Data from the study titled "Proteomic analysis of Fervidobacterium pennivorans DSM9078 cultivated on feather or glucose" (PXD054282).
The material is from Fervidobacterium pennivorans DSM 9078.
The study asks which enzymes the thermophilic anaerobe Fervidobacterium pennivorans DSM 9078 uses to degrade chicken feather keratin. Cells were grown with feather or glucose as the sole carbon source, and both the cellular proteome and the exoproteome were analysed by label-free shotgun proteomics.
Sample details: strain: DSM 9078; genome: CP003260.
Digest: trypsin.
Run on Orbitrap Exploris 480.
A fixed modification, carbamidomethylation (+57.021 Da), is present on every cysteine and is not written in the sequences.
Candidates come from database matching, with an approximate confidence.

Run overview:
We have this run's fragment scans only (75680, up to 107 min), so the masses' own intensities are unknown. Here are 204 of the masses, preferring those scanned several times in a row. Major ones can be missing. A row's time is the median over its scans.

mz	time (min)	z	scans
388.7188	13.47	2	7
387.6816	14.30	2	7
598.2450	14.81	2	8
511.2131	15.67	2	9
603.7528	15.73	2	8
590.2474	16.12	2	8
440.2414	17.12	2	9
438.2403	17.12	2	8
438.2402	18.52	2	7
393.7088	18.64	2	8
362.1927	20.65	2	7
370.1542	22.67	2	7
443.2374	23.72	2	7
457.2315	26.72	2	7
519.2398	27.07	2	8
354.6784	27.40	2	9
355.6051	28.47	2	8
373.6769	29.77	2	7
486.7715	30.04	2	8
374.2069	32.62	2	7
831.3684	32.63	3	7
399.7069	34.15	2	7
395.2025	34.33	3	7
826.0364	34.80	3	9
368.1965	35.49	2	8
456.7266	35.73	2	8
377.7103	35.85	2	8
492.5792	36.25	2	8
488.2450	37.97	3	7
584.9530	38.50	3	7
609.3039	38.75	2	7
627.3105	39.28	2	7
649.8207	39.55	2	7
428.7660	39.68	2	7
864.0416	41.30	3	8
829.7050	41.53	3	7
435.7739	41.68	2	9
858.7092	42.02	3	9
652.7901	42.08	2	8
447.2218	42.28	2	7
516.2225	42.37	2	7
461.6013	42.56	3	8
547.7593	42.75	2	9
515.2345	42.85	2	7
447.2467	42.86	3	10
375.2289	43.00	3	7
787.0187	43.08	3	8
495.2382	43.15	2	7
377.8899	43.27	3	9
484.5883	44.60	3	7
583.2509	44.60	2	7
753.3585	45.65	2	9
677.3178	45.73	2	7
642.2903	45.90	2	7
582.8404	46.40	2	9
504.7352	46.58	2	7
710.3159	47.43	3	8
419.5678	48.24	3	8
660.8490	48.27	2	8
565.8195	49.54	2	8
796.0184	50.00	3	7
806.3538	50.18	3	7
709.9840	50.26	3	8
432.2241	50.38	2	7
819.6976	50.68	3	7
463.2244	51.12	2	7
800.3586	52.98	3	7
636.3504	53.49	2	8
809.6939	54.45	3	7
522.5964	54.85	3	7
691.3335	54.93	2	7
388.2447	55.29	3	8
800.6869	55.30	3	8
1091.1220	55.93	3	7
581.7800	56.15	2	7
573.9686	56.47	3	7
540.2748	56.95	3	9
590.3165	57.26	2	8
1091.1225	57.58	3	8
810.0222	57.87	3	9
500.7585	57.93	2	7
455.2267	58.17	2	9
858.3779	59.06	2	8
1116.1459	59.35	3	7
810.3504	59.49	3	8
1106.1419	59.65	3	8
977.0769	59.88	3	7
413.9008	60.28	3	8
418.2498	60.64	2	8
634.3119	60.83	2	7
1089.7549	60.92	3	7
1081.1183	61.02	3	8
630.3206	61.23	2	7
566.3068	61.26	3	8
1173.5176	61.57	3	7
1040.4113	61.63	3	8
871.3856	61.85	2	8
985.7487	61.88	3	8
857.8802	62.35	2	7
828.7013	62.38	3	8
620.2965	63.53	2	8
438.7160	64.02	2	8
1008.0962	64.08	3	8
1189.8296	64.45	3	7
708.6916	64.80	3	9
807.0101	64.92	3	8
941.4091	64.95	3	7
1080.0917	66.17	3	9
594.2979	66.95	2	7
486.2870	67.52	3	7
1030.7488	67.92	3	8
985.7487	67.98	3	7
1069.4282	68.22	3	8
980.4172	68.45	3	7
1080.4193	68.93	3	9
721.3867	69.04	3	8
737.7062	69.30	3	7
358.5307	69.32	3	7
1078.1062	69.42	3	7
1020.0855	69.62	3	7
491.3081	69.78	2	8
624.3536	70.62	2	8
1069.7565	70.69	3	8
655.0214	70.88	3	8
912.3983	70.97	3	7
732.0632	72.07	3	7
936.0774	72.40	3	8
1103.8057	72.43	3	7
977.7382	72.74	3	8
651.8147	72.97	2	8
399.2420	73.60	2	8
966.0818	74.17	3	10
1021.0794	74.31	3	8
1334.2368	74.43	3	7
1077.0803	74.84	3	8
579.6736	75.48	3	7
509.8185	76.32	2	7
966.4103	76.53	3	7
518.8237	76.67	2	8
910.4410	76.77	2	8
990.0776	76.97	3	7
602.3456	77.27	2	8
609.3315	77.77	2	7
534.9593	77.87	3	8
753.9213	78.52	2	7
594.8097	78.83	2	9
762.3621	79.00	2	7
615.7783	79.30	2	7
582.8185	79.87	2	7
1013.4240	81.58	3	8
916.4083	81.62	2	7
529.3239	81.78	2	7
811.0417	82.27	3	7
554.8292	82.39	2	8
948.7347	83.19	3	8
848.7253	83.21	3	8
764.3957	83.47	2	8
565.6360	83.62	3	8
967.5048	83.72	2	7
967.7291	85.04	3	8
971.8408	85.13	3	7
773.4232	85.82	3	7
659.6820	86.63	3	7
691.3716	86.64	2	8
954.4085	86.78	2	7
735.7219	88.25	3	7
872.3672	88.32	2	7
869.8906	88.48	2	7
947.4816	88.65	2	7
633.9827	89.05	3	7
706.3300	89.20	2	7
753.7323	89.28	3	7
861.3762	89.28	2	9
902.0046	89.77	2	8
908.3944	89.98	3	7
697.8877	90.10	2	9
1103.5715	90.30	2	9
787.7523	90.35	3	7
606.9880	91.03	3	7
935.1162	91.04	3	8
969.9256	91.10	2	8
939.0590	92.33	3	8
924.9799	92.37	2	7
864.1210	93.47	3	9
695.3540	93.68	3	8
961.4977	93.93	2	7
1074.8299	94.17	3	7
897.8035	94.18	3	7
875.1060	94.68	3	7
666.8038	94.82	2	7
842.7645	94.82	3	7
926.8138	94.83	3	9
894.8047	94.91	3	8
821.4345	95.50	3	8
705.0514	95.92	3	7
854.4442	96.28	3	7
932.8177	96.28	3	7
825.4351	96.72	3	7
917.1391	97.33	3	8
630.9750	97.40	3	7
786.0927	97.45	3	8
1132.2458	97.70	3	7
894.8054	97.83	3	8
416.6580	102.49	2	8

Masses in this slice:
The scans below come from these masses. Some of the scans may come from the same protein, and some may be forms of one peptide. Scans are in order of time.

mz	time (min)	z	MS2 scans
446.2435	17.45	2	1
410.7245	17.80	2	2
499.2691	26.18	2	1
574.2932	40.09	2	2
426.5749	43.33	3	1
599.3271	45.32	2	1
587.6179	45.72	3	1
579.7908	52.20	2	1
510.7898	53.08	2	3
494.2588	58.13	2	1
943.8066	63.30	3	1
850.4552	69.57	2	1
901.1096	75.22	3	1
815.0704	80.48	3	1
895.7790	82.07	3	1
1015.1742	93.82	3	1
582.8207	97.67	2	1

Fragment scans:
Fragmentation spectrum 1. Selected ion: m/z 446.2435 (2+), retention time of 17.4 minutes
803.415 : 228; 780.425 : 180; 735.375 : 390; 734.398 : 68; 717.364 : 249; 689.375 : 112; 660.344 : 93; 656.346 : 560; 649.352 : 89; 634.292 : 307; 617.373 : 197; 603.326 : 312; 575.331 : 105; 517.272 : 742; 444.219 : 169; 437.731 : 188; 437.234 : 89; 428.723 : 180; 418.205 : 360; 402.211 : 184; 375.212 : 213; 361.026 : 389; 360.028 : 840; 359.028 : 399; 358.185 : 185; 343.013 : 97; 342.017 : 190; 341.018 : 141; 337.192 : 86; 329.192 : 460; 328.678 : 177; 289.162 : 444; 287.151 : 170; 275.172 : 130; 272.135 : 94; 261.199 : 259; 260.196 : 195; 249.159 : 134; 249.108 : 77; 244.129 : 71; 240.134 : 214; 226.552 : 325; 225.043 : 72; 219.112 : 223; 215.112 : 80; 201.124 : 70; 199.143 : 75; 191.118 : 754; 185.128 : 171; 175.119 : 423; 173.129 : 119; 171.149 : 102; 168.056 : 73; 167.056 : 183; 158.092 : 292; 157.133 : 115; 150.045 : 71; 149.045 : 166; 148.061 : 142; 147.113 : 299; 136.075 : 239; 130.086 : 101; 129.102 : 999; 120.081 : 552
ID: AFRVEGGR (very high, 99%)
From: Zn-dependent protease-like protein (Ferpe_1908, H9UEL4)
What each peak is: 120.081 [imm F], 158.092 [y1-NH3], 175.119 [y1], 191.118 [a2], 215.112 [y2-NH3], 219.112 [b2], 272.135 [y3-NH3], 289.162 [y3], 328.678 [y6-NH3++], 337.192 [y6++], 358.185 [b3-NH3], 375.212 [b3], 402.211 [y7-NH3++], 418.205 [y4], 437.234 [p-H2O++], 437.731 [p-NH3++], 517.272 [y5], 575.331 [a5], 603.326 [b5], 656.346 [y6-NH3], 660.344 [b6], 689.375 [a7], 717.364 [b7], 803.415 [y7-NH3]

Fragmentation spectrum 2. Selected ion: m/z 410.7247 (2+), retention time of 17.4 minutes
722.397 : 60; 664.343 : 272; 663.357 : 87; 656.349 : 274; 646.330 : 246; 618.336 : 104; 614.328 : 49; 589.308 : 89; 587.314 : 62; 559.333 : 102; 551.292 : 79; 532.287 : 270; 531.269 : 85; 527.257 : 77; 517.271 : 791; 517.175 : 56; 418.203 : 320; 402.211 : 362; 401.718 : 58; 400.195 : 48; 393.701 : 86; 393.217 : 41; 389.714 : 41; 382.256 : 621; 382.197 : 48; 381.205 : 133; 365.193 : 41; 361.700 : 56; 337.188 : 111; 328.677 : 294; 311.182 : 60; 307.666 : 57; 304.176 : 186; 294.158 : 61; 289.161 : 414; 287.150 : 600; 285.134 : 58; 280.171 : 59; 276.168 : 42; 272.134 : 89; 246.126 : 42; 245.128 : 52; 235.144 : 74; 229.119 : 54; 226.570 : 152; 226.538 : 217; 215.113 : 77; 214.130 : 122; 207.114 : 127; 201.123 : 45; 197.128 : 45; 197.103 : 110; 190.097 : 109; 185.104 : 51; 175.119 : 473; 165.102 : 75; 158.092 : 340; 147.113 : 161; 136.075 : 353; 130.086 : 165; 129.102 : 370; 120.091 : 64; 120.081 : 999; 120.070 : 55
Compared with scan 1, the neutral mass is about 71.04 Da lighter. Shared peaks include that scan's y1, y3, y4, y5 and y6++. Moved by the same mass: that scan's b3 to 304.176 (b2 here), b5 to 532.287 (b4 here), b6 to 589.308 (b5 here), b7 to 646.330 (b6 here).
ID: FRVEGGR (very high, 99%)
From: Zn-dependent protease-like protein (Ferpe_1908, H9UEL4)
What each peak is: 120.081 [imm F], 158.092 [y1-NH3], 175.119 [y1], 201.123 [internal VE-CO], 214.130 [y2-H2O], 215.113 [y2-NH3], 229.119 [internal VE], 272.134 [y3-NH3], 287.150 [b2-NH3], 289.161 [y3], 304.176 [b2], 328.677 [y6-NH3++], 337.188 [y6++], 400.195 [y4-H2O], 401.718 [p-H2O++], 402.211 [p-NH3++], 418.203 [y4], 517.271 [y5], 532.287 [b4], 589.308 [b5], 618.336 [a6], 646.330 [b6], 656.349 [y6-NH3]

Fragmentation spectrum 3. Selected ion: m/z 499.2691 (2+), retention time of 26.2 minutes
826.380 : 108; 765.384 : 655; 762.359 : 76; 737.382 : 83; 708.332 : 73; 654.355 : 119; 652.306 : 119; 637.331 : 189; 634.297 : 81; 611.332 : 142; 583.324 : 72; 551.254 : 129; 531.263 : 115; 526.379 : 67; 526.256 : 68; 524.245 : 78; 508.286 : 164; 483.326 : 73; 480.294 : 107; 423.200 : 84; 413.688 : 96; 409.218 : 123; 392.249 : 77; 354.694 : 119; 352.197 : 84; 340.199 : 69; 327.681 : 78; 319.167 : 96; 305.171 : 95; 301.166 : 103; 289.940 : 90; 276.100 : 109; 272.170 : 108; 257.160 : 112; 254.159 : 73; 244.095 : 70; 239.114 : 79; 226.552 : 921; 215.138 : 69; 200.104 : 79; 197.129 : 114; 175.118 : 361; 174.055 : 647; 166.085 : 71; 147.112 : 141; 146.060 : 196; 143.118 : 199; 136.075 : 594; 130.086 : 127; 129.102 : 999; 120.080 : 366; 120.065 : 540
ID: ITHGVEQIT (very high, 99%)
From: Zn-dependent protease-like protein (Ferpe_1908, H9UEL4)
What each peak is: 120.065 [y1], 197.129 [b2-H2O], 215.138 [b2], 319.167 [b6++], 352.197 [b3], 409.218 [b4], 423.200 [internal HGVE], 480.294 [a5], 508.286 [b5], 637.331 [b6], 765.384 [b7]

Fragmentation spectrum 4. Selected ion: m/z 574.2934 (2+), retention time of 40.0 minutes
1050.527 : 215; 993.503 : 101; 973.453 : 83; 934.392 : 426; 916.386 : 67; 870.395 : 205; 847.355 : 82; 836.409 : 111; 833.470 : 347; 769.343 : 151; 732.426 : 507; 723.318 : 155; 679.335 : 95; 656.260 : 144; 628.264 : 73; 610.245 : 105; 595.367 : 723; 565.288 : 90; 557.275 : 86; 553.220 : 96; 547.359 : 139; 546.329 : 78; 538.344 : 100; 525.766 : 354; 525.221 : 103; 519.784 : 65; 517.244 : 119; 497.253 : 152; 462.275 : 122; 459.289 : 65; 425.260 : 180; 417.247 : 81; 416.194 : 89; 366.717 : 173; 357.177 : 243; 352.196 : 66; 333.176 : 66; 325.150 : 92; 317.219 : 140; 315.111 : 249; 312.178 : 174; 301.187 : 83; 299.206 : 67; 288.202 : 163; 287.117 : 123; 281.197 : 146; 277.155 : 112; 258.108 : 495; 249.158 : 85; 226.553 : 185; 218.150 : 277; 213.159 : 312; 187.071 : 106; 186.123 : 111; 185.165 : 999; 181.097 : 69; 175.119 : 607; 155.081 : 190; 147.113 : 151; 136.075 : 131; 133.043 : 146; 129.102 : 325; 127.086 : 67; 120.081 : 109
ID: no peptide assigned

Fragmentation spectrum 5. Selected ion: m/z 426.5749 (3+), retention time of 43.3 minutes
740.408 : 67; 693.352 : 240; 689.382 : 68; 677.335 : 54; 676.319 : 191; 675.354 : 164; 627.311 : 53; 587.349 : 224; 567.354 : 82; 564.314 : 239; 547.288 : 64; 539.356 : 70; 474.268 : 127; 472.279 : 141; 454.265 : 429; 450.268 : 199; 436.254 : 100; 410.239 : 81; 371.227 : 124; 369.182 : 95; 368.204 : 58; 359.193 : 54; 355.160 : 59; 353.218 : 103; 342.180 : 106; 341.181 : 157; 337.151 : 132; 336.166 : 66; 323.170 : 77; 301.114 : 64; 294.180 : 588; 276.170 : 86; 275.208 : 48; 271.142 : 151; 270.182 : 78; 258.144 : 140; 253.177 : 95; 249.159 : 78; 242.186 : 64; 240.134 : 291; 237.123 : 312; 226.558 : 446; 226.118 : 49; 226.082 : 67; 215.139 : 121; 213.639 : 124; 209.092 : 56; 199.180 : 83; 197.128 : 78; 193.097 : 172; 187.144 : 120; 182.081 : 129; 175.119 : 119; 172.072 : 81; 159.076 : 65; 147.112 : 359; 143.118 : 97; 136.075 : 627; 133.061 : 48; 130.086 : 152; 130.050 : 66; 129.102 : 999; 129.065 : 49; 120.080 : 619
ID: EKTIIENGVFK (very high, 99%)
From: Zn-dependent protease-like protein (Ferpe_1908, H9UEL4)
What each peak is: 120.080 [imm F], 129.102 [y1-H2O], 130.086 [y1-NH3], 147.112 [y1], 172.072 [internal NG], 187.144 [internal TI-CO], 197.128 [y3++], 215.139 [internal TI], 240.134 [b2-H2O], 258.144 [b2], 271.142 [internal NGV], 276.170 [y2-H2O], 294.180 [y2], 301.114 [internal ENG], 341.181 [b3-H2O], 359.193 [b3], 450.268 [y4], 454.265 [b4-H2O], 472.279 [b4], 547.288 [y5-NH3], 564.314 [y5], 567.354 [b5-H2O], 675.354 [y6-H2O], 676.319 [y6-NH3], 693.352 [y6]

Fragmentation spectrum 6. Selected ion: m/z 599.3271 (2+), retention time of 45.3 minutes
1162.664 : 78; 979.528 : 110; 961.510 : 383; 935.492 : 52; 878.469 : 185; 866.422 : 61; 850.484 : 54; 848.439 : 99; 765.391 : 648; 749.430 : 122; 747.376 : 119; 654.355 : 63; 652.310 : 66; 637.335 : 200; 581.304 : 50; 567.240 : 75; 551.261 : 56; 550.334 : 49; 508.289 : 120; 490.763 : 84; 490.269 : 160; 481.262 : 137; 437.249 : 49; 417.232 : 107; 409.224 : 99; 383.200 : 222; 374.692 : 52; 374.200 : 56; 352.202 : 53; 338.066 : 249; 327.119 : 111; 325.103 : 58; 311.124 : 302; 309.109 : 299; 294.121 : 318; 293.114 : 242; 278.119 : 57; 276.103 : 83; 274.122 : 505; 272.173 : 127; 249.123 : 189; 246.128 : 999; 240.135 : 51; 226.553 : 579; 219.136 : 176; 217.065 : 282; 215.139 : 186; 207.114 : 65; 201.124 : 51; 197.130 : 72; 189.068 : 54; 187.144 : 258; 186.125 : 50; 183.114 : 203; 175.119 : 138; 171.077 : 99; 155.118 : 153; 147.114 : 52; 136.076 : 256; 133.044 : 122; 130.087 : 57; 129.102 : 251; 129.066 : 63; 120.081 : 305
Relative to scan 3, the neutral mass is about 200.12 Da heavier. The peaks in common include that scan's b2, b3, b4, b5, b6 and b7.
ID: ITHGVEQITIS (very high, 99%)
From: Zn-dependent protease-like protein (Ferpe_1908, H9UEL4)
What each peak is: 187.144 [a2], 197.130 [b2-H2O], 201.124 [y2-H2O], 215.139 [b2], 219.136 [y2], 352.202 [b3], 374.200 [b7-H2O++], 374.692 [b7-NH3++], 383.200 [b7++], 409.224 [b4], 481.262 [b9-H2O++], 490.269 [b9++], 508.289 [b5], 637.335 [b6], 747.376 [b7-H2O], 765.391 [b7], 850.484 [a8], 878.469 [b8], 961.510 [b9-H2O], 979.528 [b9]

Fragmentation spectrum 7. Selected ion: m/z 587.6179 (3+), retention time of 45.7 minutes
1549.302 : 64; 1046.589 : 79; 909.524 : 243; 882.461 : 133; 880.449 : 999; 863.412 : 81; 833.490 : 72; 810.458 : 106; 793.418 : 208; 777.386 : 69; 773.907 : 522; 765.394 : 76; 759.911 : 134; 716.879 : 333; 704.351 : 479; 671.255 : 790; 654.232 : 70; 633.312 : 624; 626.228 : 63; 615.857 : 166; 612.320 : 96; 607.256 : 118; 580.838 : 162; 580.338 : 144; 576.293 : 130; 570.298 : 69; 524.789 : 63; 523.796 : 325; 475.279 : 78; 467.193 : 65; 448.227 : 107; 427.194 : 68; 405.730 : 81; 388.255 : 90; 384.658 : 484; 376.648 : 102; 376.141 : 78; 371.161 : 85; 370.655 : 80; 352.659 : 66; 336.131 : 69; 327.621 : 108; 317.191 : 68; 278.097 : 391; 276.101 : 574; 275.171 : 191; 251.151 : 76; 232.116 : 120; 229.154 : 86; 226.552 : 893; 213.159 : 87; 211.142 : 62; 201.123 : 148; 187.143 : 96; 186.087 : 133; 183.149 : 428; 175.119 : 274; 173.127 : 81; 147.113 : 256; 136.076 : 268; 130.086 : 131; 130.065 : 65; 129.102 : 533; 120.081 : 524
ID: GM(ox)HSGANPISGNFSLGAK (high, 85%); alternatively other (very low, 15%)
From: Zn-dependent protease-like protein (Ferpe_1908, H9UEL4)
What each peak is: 120.081 [imm F], 129.102 [y1-H2O], 130.086 [y1-NH3], 147.113 [y1], 201.123 [y2-NH3], 275.171 [y3], 327.621 [b7-NH3++], 336.131 [b7++], 376.141 [b8-NH3++], 384.658 [b8++], 388.255 [y4], 607.256 [b7-CH4SO], 654.232 [b7-NH3], 671.255 [b7], 793.418 [y8], 880.449 [y9]

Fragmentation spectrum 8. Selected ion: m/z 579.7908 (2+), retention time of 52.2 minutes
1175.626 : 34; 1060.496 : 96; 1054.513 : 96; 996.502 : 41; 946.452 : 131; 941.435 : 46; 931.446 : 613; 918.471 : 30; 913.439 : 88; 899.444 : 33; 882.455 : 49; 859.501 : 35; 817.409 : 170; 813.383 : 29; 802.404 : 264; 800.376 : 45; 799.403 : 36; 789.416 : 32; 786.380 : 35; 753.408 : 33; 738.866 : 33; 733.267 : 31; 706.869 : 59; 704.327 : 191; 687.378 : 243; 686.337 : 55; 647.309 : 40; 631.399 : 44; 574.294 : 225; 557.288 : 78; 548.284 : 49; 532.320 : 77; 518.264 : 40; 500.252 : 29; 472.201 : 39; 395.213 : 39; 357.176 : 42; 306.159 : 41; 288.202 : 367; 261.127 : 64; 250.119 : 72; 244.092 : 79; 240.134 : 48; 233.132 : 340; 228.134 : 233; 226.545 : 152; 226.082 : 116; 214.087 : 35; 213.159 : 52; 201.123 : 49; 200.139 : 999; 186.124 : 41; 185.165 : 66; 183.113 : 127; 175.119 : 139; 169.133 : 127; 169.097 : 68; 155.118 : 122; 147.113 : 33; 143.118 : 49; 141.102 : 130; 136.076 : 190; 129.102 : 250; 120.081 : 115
ID: NIEDIGNDIR (very high, 99%)
From: Zn-dependent protease-like protein (Ferpe_1908, H9UEL4)
What each peak is: 175.119 [y1], 200.139 [a2], 228.134 [b2], 288.202 [y2], 357.176 [b3], 472.201 [b4], 574.294 [y5], 687.378 [y6], 802.404 [y7], 913.439 [y8-H2O], 931.446 [y8]

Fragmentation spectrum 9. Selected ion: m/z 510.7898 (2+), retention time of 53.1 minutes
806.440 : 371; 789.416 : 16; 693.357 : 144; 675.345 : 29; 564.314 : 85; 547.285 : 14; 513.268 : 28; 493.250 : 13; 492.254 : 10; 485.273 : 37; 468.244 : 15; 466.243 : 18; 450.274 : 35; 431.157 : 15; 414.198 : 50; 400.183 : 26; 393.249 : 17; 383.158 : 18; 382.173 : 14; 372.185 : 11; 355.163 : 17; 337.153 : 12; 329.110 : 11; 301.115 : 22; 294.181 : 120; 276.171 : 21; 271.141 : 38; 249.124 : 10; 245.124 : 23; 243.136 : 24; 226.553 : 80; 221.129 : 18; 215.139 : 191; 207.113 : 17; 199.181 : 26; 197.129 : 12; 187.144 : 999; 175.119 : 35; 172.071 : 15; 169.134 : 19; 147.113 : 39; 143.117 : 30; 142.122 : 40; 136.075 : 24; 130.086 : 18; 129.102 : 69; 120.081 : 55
Compared with scan 5, this peptide measures about 257.14 Da lighter. Recurring here: that scan's y1, y2, y4, y5 and y6. Shifted by that mass: scan 5's b4 to 215.139 (b2 here).
ID: TIIENGVFK (very high, 99%)
From: Zn-dependent protease-like protein (Ferpe_1908, H9UEL4)
What each peak is: 120.081 [imm F], 129.102 [y1-H2O], 130.086 [y1-NH3], 147.113 [y1], 172.071 [internal NG], 187.144 [a2], 197.129 [b2-H2O], 215.139 [b2], 243.136 [internal IE], 271.141 [internal NGV], 276.171 [y2-H2O], 294.181 [y2], 301.115 [internal ENG], 393.249 [y3], 400.183 [internal ENGV], 414.198 [internal IENG], 450.274 [y4], 547.285 [y5-NH3], 564.314 [y5], 675.345 [y6-H2O], 693.357 [y6], 789.416 [y7-NH3], 806.440 [y7]

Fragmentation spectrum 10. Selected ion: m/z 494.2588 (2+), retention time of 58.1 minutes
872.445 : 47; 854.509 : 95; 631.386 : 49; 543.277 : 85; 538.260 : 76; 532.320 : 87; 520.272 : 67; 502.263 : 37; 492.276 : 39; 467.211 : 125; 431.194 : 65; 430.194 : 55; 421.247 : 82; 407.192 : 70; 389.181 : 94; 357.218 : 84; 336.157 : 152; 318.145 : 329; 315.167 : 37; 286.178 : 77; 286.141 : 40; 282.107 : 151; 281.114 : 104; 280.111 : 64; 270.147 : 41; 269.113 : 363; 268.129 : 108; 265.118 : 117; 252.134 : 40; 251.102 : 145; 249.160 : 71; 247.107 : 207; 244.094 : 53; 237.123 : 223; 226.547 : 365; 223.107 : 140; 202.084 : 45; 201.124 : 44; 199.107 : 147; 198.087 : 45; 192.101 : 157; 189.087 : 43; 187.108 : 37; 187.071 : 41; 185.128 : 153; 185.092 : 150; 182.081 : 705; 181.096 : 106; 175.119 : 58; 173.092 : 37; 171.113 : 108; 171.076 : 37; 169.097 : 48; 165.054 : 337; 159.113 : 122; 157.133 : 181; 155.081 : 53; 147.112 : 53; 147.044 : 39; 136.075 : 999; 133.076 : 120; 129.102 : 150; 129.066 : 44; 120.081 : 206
ID: ISNLDIAGNA (very low, 35%); alternatively other (moderate, 65%)
From: Zn-dependent protease-like protein (Ferpe_1908, H9UEL4), if the peptide is right
What each peak is: 187.071 [y2-NH3], 201.124 [b2], 244.094 [y3-NH3], 315.167 [b3], 543.277 [b5]

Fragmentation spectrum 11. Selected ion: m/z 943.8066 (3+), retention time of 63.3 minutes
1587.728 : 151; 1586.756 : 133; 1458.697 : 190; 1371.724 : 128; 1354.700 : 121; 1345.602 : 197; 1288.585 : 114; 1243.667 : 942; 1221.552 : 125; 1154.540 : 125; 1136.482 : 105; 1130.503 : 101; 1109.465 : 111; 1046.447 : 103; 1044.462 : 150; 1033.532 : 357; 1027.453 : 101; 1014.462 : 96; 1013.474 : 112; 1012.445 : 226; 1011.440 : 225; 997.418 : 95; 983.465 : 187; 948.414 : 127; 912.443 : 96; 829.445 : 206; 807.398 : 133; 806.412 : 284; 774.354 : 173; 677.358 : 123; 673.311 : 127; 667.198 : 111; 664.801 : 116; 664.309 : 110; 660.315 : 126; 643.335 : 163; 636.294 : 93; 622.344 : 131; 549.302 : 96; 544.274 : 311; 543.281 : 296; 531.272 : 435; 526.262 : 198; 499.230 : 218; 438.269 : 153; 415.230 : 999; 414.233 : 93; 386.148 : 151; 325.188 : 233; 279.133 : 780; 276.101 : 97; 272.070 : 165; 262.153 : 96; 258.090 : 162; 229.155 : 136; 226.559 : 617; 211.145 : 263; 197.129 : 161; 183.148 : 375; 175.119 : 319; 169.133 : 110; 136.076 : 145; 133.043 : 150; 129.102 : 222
ID: KEGVEPTGNAM(ox)GTGIQPINLYVEPGNK (very high, 99%)
From: Zn-dependent protease-like protein (Ferpe_1908, H9UEL4)
What each peak is: 129.102 [y1-H2O], 136.076 [imm Y], 183.148 [internal PI-CO], 211.145 [internal PI], 276.101 [internal AM(ox)G], 325.188 [internal PIN], 414.233 [b4], 415.230 [y4], 438.269 [internal PINL], 526.262 [y5-H2O], 543.281 [b5], 544.274 [y5], 622.344 [y11++], 636.294 [b13-NH3++], 643.335 [y6], 664.309 [b14-H2O++], 664.801 [b14-NH3++], 673.311 [b14++], 677.358 [y12-H2O++], 806.412 [y7], 912.443 [b9], 983.465 [b10], 1033.532 [y9], 1130.503 [b11], 1243.667 [y11], 1288.585 [b13], 1345.602 [b14], 1354.700 [y12-NH3], 1371.724 [y12], 1458.697 [b15], 1586.756 [b16]

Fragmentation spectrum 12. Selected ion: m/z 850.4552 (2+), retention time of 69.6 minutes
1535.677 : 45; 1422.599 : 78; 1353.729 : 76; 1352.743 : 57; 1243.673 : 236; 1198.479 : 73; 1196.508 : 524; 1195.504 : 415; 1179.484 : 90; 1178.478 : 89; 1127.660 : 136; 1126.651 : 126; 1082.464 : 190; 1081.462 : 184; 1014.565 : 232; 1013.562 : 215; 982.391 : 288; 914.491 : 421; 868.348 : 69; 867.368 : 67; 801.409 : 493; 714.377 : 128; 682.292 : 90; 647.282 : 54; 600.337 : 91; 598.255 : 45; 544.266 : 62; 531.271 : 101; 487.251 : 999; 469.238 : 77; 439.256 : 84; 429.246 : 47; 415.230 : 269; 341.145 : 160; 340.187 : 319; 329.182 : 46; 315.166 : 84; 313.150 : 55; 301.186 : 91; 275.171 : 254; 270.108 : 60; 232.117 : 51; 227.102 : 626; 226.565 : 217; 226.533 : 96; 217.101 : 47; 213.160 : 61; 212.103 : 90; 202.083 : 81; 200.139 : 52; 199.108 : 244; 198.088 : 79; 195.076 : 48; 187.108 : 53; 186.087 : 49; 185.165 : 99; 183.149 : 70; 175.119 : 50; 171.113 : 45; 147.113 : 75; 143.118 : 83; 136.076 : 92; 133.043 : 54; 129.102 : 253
ID: GTGIQPINLYVEPGNK (moderate, 75%); alternatively other (very low, 25%)
From: Zn-dependent protease-like protein (Ferpe_1908, H9UEL4), if the peptide is right
What each peak is: 129.102 [y1-H2O], 136.076 [imm Y], 147.113 [y1], 198.088 [b3-H2O], 301.186 [a4], 329.182 [b4], 415.230 [y4], 1243.673 [y11]

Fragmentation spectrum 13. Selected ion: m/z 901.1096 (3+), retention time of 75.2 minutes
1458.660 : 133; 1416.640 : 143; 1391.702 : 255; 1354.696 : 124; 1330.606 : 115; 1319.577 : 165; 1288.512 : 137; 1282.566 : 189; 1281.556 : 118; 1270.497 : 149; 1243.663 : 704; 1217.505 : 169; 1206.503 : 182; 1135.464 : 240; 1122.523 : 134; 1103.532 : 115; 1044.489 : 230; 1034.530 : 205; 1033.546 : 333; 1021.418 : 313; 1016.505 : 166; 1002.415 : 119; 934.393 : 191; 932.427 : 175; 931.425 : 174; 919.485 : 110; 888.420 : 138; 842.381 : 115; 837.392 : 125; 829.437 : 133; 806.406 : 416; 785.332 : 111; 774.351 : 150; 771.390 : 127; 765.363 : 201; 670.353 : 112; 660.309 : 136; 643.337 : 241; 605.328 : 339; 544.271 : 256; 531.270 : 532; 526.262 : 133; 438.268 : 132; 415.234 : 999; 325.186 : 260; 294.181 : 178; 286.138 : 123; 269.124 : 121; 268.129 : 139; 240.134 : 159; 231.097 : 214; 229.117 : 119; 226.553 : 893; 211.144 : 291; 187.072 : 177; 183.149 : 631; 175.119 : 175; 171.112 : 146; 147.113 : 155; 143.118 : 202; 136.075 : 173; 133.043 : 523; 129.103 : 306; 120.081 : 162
Against scan 11, this peptide measures about 128.09 Da lighter. Shared peaks include that scan's y4, y5, y6, y7, y9 and y11. Shifted by that mass: scan 11's b4 to 286.138 (b3 here), b11 to 1002.415 (b10 here), b14 to 1217.505 (b13 here), b15 to 1330.606 (b14 here), b16 to 1458.660 (b15 here).
ID: EGVEPTGNAM(ox)GTGIQPINLYVEPGNK (very high, 99%)
From: Zn-dependent protease-like protein (Ferpe_1908, H9UEL4)
What each peak is: 129.103 [y1-H2O], 136.075 [imm Y], 147.113 [y1], 187.072 [b2], 268.129 [b3-H2O], 269.124 [internal PGN], 286.138 [b3], 325.186 [internal PIN], 415.234 [y4], 438.268 [internal PINL], 526.262 [y5-H2O], 544.271 [y5], 643.337 [y6], 806.406 [y7], 919.485 [y8], 1002.415 [b10], 1016.505 [y19++], 1033.546 [y9], 1217.505 [b13], 1243.663 [y11], 1330.606 [b14], 1354.696 [y12-NH3], 1458.660 [b15]
Probably co-isolated: VRVDEATCIGCGVCENLCPDVFK, 3+, precursor 900.07. Ions: 294.181 [y2], 605.328 [y5], 670.353 [b6], 765.363 [y6], 931.425 [b8], 1281.556 [y10]

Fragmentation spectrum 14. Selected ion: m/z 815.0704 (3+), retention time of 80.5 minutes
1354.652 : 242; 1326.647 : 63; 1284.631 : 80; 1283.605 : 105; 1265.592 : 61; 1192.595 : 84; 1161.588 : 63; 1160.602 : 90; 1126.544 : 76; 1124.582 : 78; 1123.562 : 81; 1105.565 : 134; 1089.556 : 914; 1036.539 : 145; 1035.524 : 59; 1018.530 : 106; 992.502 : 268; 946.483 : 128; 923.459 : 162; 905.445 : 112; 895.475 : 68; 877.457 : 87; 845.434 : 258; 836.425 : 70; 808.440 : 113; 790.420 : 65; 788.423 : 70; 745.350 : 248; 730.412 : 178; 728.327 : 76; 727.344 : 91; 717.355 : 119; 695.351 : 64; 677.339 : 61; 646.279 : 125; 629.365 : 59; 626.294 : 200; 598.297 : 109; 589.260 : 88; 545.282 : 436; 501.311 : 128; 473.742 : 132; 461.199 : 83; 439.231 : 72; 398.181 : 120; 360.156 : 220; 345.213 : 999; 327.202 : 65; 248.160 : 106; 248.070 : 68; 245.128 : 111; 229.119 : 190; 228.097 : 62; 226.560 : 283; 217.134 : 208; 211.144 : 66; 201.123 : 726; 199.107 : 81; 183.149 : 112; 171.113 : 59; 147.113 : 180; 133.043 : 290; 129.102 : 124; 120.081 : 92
ID: DLPYHPLSISCAPFDTQGVPTK (very high, 99%)
From: Zn-dependent protease-like protein (Ferpe_1908, H9UEL4)
What each peak is: 120.081 [imm F], 129.102 [y1-H2O], 133.043 [imm C(cam)], 147.113 [y1], 171.113 [internal PT-CO], 183.149 [internal LP-CO], 199.107 [internal PT], 201.123 [a2], 211.144 [internal LP], 217.134 [internal PF-CO], 229.119 [b2], 245.128 [internal PF], 248.070 [internal SC], 248.160 [y2], 327.202 [y3-H2O], 345.213 [y3], 360.156 [internal PFD], 398.181 [internal PYH], 501.311 [y5], 545.282 [y10++], 589.260 [internal PFDTQ], 598.297 [a5], 626.294 [b5], 629.365 [y6], 646.279 [internal PFDTQG], 695.351 [internal PYHPLS], 717.355 [b13-H2O++], 730.412 [y7], 836.425 [b7], 845.434 [y8], 905.445 [b8-H2O], 923.459 [b8], 992.502 [y9], 1018.530 [b9-H2O], 1036.539 [b9], 1089.556 [y10], 1105.565 [b10-H2O], 1123.562 [b10], 1160.602 [y11], 1265.592 [b11-H2O], 1283.605 [b11], 1326.647 [a12], 1354.652 [b12]

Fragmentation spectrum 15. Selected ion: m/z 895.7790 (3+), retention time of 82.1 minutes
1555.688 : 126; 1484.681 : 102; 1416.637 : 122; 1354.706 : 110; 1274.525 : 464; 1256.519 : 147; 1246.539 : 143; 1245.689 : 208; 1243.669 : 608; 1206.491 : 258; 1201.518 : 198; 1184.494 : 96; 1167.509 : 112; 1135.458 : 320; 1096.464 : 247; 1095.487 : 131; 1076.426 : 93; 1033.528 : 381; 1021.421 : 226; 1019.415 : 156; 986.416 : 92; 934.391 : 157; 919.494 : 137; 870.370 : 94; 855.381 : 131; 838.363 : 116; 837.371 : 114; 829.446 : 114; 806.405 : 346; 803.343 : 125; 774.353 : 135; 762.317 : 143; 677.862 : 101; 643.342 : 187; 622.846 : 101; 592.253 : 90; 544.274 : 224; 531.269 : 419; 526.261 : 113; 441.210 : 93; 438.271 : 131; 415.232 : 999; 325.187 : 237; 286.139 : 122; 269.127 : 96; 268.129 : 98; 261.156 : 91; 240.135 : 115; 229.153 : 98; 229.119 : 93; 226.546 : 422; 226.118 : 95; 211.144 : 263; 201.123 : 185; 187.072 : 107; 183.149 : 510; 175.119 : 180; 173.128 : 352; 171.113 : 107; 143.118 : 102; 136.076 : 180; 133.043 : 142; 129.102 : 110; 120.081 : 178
Compared with scan 13, the neutral mass is about 15.99 Da lighter. Shared peaks include scan 13's b3, y4, y5, y6, y7, y8, y9 and y11. Moved by the same mass: scan 13's b10 to 986.416, b13 to 1201.518.
ID: EGVEPTGNAMGTGIQPINLYVEPGNK (very high, 99%)
From: Zn-dependent protease-like protein (Ferpe_1908, H9UEL4)
What each peak is: 129.102 [y1-H2O], 136.076 [imm Y], 187.072 [b2], 261.156 [y2], 268.129 [b3-H2O], 269.127 [internal PGN], 286.139 [b3], 325.187 [internal PIN], 415.232 [y4], 438.271 [internal PINL], 441.210 [internal PTGNA], 526.261 [y5-H2O], 544.274 [y5], 643.342 [y6], 677.862 [y12-NH3++], 806.405 [y7], 837.371 [b9-H2O], 838.363 [b9-NH3], 855.381 [b9], 919.494 [y8], 986.416 [b10], 1033.528 [y9], 1184.494 [b13-NH3], 1201.518 [b13], 1243.669 [y11], 1354.706 [y12-NH3]

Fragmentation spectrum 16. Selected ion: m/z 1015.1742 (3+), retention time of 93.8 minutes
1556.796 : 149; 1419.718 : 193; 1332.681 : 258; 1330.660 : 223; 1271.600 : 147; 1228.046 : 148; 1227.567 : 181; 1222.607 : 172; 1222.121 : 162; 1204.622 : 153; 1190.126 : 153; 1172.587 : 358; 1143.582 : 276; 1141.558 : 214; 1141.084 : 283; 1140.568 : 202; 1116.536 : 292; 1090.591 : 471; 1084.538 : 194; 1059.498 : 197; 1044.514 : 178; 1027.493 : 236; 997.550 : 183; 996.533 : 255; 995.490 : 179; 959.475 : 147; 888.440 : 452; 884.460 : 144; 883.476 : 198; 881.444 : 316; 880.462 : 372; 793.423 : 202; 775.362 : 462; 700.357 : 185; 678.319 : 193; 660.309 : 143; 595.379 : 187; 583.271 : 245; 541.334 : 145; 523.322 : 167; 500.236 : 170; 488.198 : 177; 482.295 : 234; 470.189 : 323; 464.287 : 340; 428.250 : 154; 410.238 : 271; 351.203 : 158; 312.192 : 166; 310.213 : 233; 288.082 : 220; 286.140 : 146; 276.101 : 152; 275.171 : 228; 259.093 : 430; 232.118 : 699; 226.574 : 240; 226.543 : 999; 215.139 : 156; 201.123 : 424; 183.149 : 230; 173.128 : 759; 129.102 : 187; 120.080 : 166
Against scan 7, this peptide measures about 1282.67 Da heavier. The peaks in common include scan 7's y3, y8 and y9.
ID: SLDDGLVIIEVEGM(ox)HSGANPISGNFSLGAK (high, 90%)
From: Zn-dependent protease-like protein (Ferpe_1908, H9UEL4)
What each peak is: 120.080 [imm F], 129.102 [y1-H2O], 173.128 [a2], 201.123 [b2], 275.171 [y3], 286.140 [internal DGL], 288.082 [internal DDG], 470.189 [b5-H2O], 488.198 [b5], 583.271 [b6-H2O], 700.357 [b7], 793.423 [y8], 880.462 [y9], 1059.498 [y21++], 1090.591 [y11], 1172.587 [y23++], 1190.126 [y24-CH4SO++], 1204.622 [y12], 1222.121 [y24++], 1332.681 [y14], 1419.718 [y15], 1556.796 [y16]

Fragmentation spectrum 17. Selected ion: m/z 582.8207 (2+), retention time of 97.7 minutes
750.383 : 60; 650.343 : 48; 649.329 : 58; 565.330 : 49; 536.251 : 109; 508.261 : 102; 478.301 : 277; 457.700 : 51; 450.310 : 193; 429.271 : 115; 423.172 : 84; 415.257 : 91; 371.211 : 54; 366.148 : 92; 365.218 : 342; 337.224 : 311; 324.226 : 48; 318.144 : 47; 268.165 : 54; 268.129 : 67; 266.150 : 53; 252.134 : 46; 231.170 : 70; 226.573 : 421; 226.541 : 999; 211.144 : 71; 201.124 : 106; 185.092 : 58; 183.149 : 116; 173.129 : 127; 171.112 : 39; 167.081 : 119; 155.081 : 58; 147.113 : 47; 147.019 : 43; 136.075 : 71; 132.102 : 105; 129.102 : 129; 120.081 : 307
ID: AFM(ox)GIITPSVL (very high, 99%)
From: Zn-dependent protease-like protein (Ferpe_1908, H9UEL4)
What each peak is: 120.081 [imm F], 132.102 [y1], 231.170 [y2], 366.148 [b3], 415.257 [y4], 423.172 [b4], 508.261 [a5], 536.251 [b5], 649.329 [b6], 750.383 [b7]

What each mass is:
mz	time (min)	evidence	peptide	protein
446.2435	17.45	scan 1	AFRVEGGR	Zn-dependent protease-like protein (H9UEL4)
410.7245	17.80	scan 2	FRVEGGR	Zn-dependent protease-like protein (H9UEL4)
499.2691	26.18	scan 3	ITHGVEQIT	Zn-dependent protease-like protein (H9UEL4)
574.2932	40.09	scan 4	unknown	-
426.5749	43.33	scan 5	EKTIIENGVFK	Zn-dependent protease-like protein (H9UEL4)
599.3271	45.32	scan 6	ITHGVEQITIS	Zn-dependent protease-like protein (H9UEL4)
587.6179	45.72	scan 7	GM(ox)HSGANPISGNFSLGAK	Zn-dependent protease-like protein (H9UEL4)
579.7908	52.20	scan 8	NIEDIGNDIR	Zn-dependent protease-like protein (H9UEL4)
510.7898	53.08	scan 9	TIIENGVFK	Zn-dependent protease-like protein (H9UEL4)
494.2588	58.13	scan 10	ISNLDIAGNA (only a guess)	Zn-dependent protease-like protein (H9UEL4), if the peptide is right
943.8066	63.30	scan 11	KEGVEPTGNAM(ox)GTGIQPINLYVEPGNK	Zn-dependent protease-like protein (H9UEL4)
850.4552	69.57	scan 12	GTGIQPINLYVEPGNK (uncertain)	Zn-dependent protease-like protein (H9UEL4), if the peptide is right
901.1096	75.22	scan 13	EGVEPTGNAM(ox)GTGIQPINLYVEPGNK	Zn-dependent protease-like protein (H9UEL4)
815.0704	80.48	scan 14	DLPYHPLSISCAPFDTQGVPTK	Zn-dependent protease-like protein (H9UEL4)
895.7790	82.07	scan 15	EGVEPTGNAMGTGIQPINLYVEPGNK	Zn-dependent protease-like protein (H9UEL4)
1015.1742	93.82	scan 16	SLDDGLVIIEVEGM(ox)HSGANPISGNFSLGAK	Zn-dependent protease-like protein (H9UEL4)
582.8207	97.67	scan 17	AFM(ox)GIITPSVL	Zn-dependent protease-like protein (H9UEL4)

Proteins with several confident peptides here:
- Scans 1, 2, 3, 5, 6, 7, 8, 9, 11, 13, 14, 15, 16 and 17: 13 peptides of Zn-dependent protease-like protein (Ferpe_1908, H9UEL4). These scans cover residues 271-303, 314-340, 348-396 and 405-425 of its 435 residues. Scans 10 and 12 may belong here too.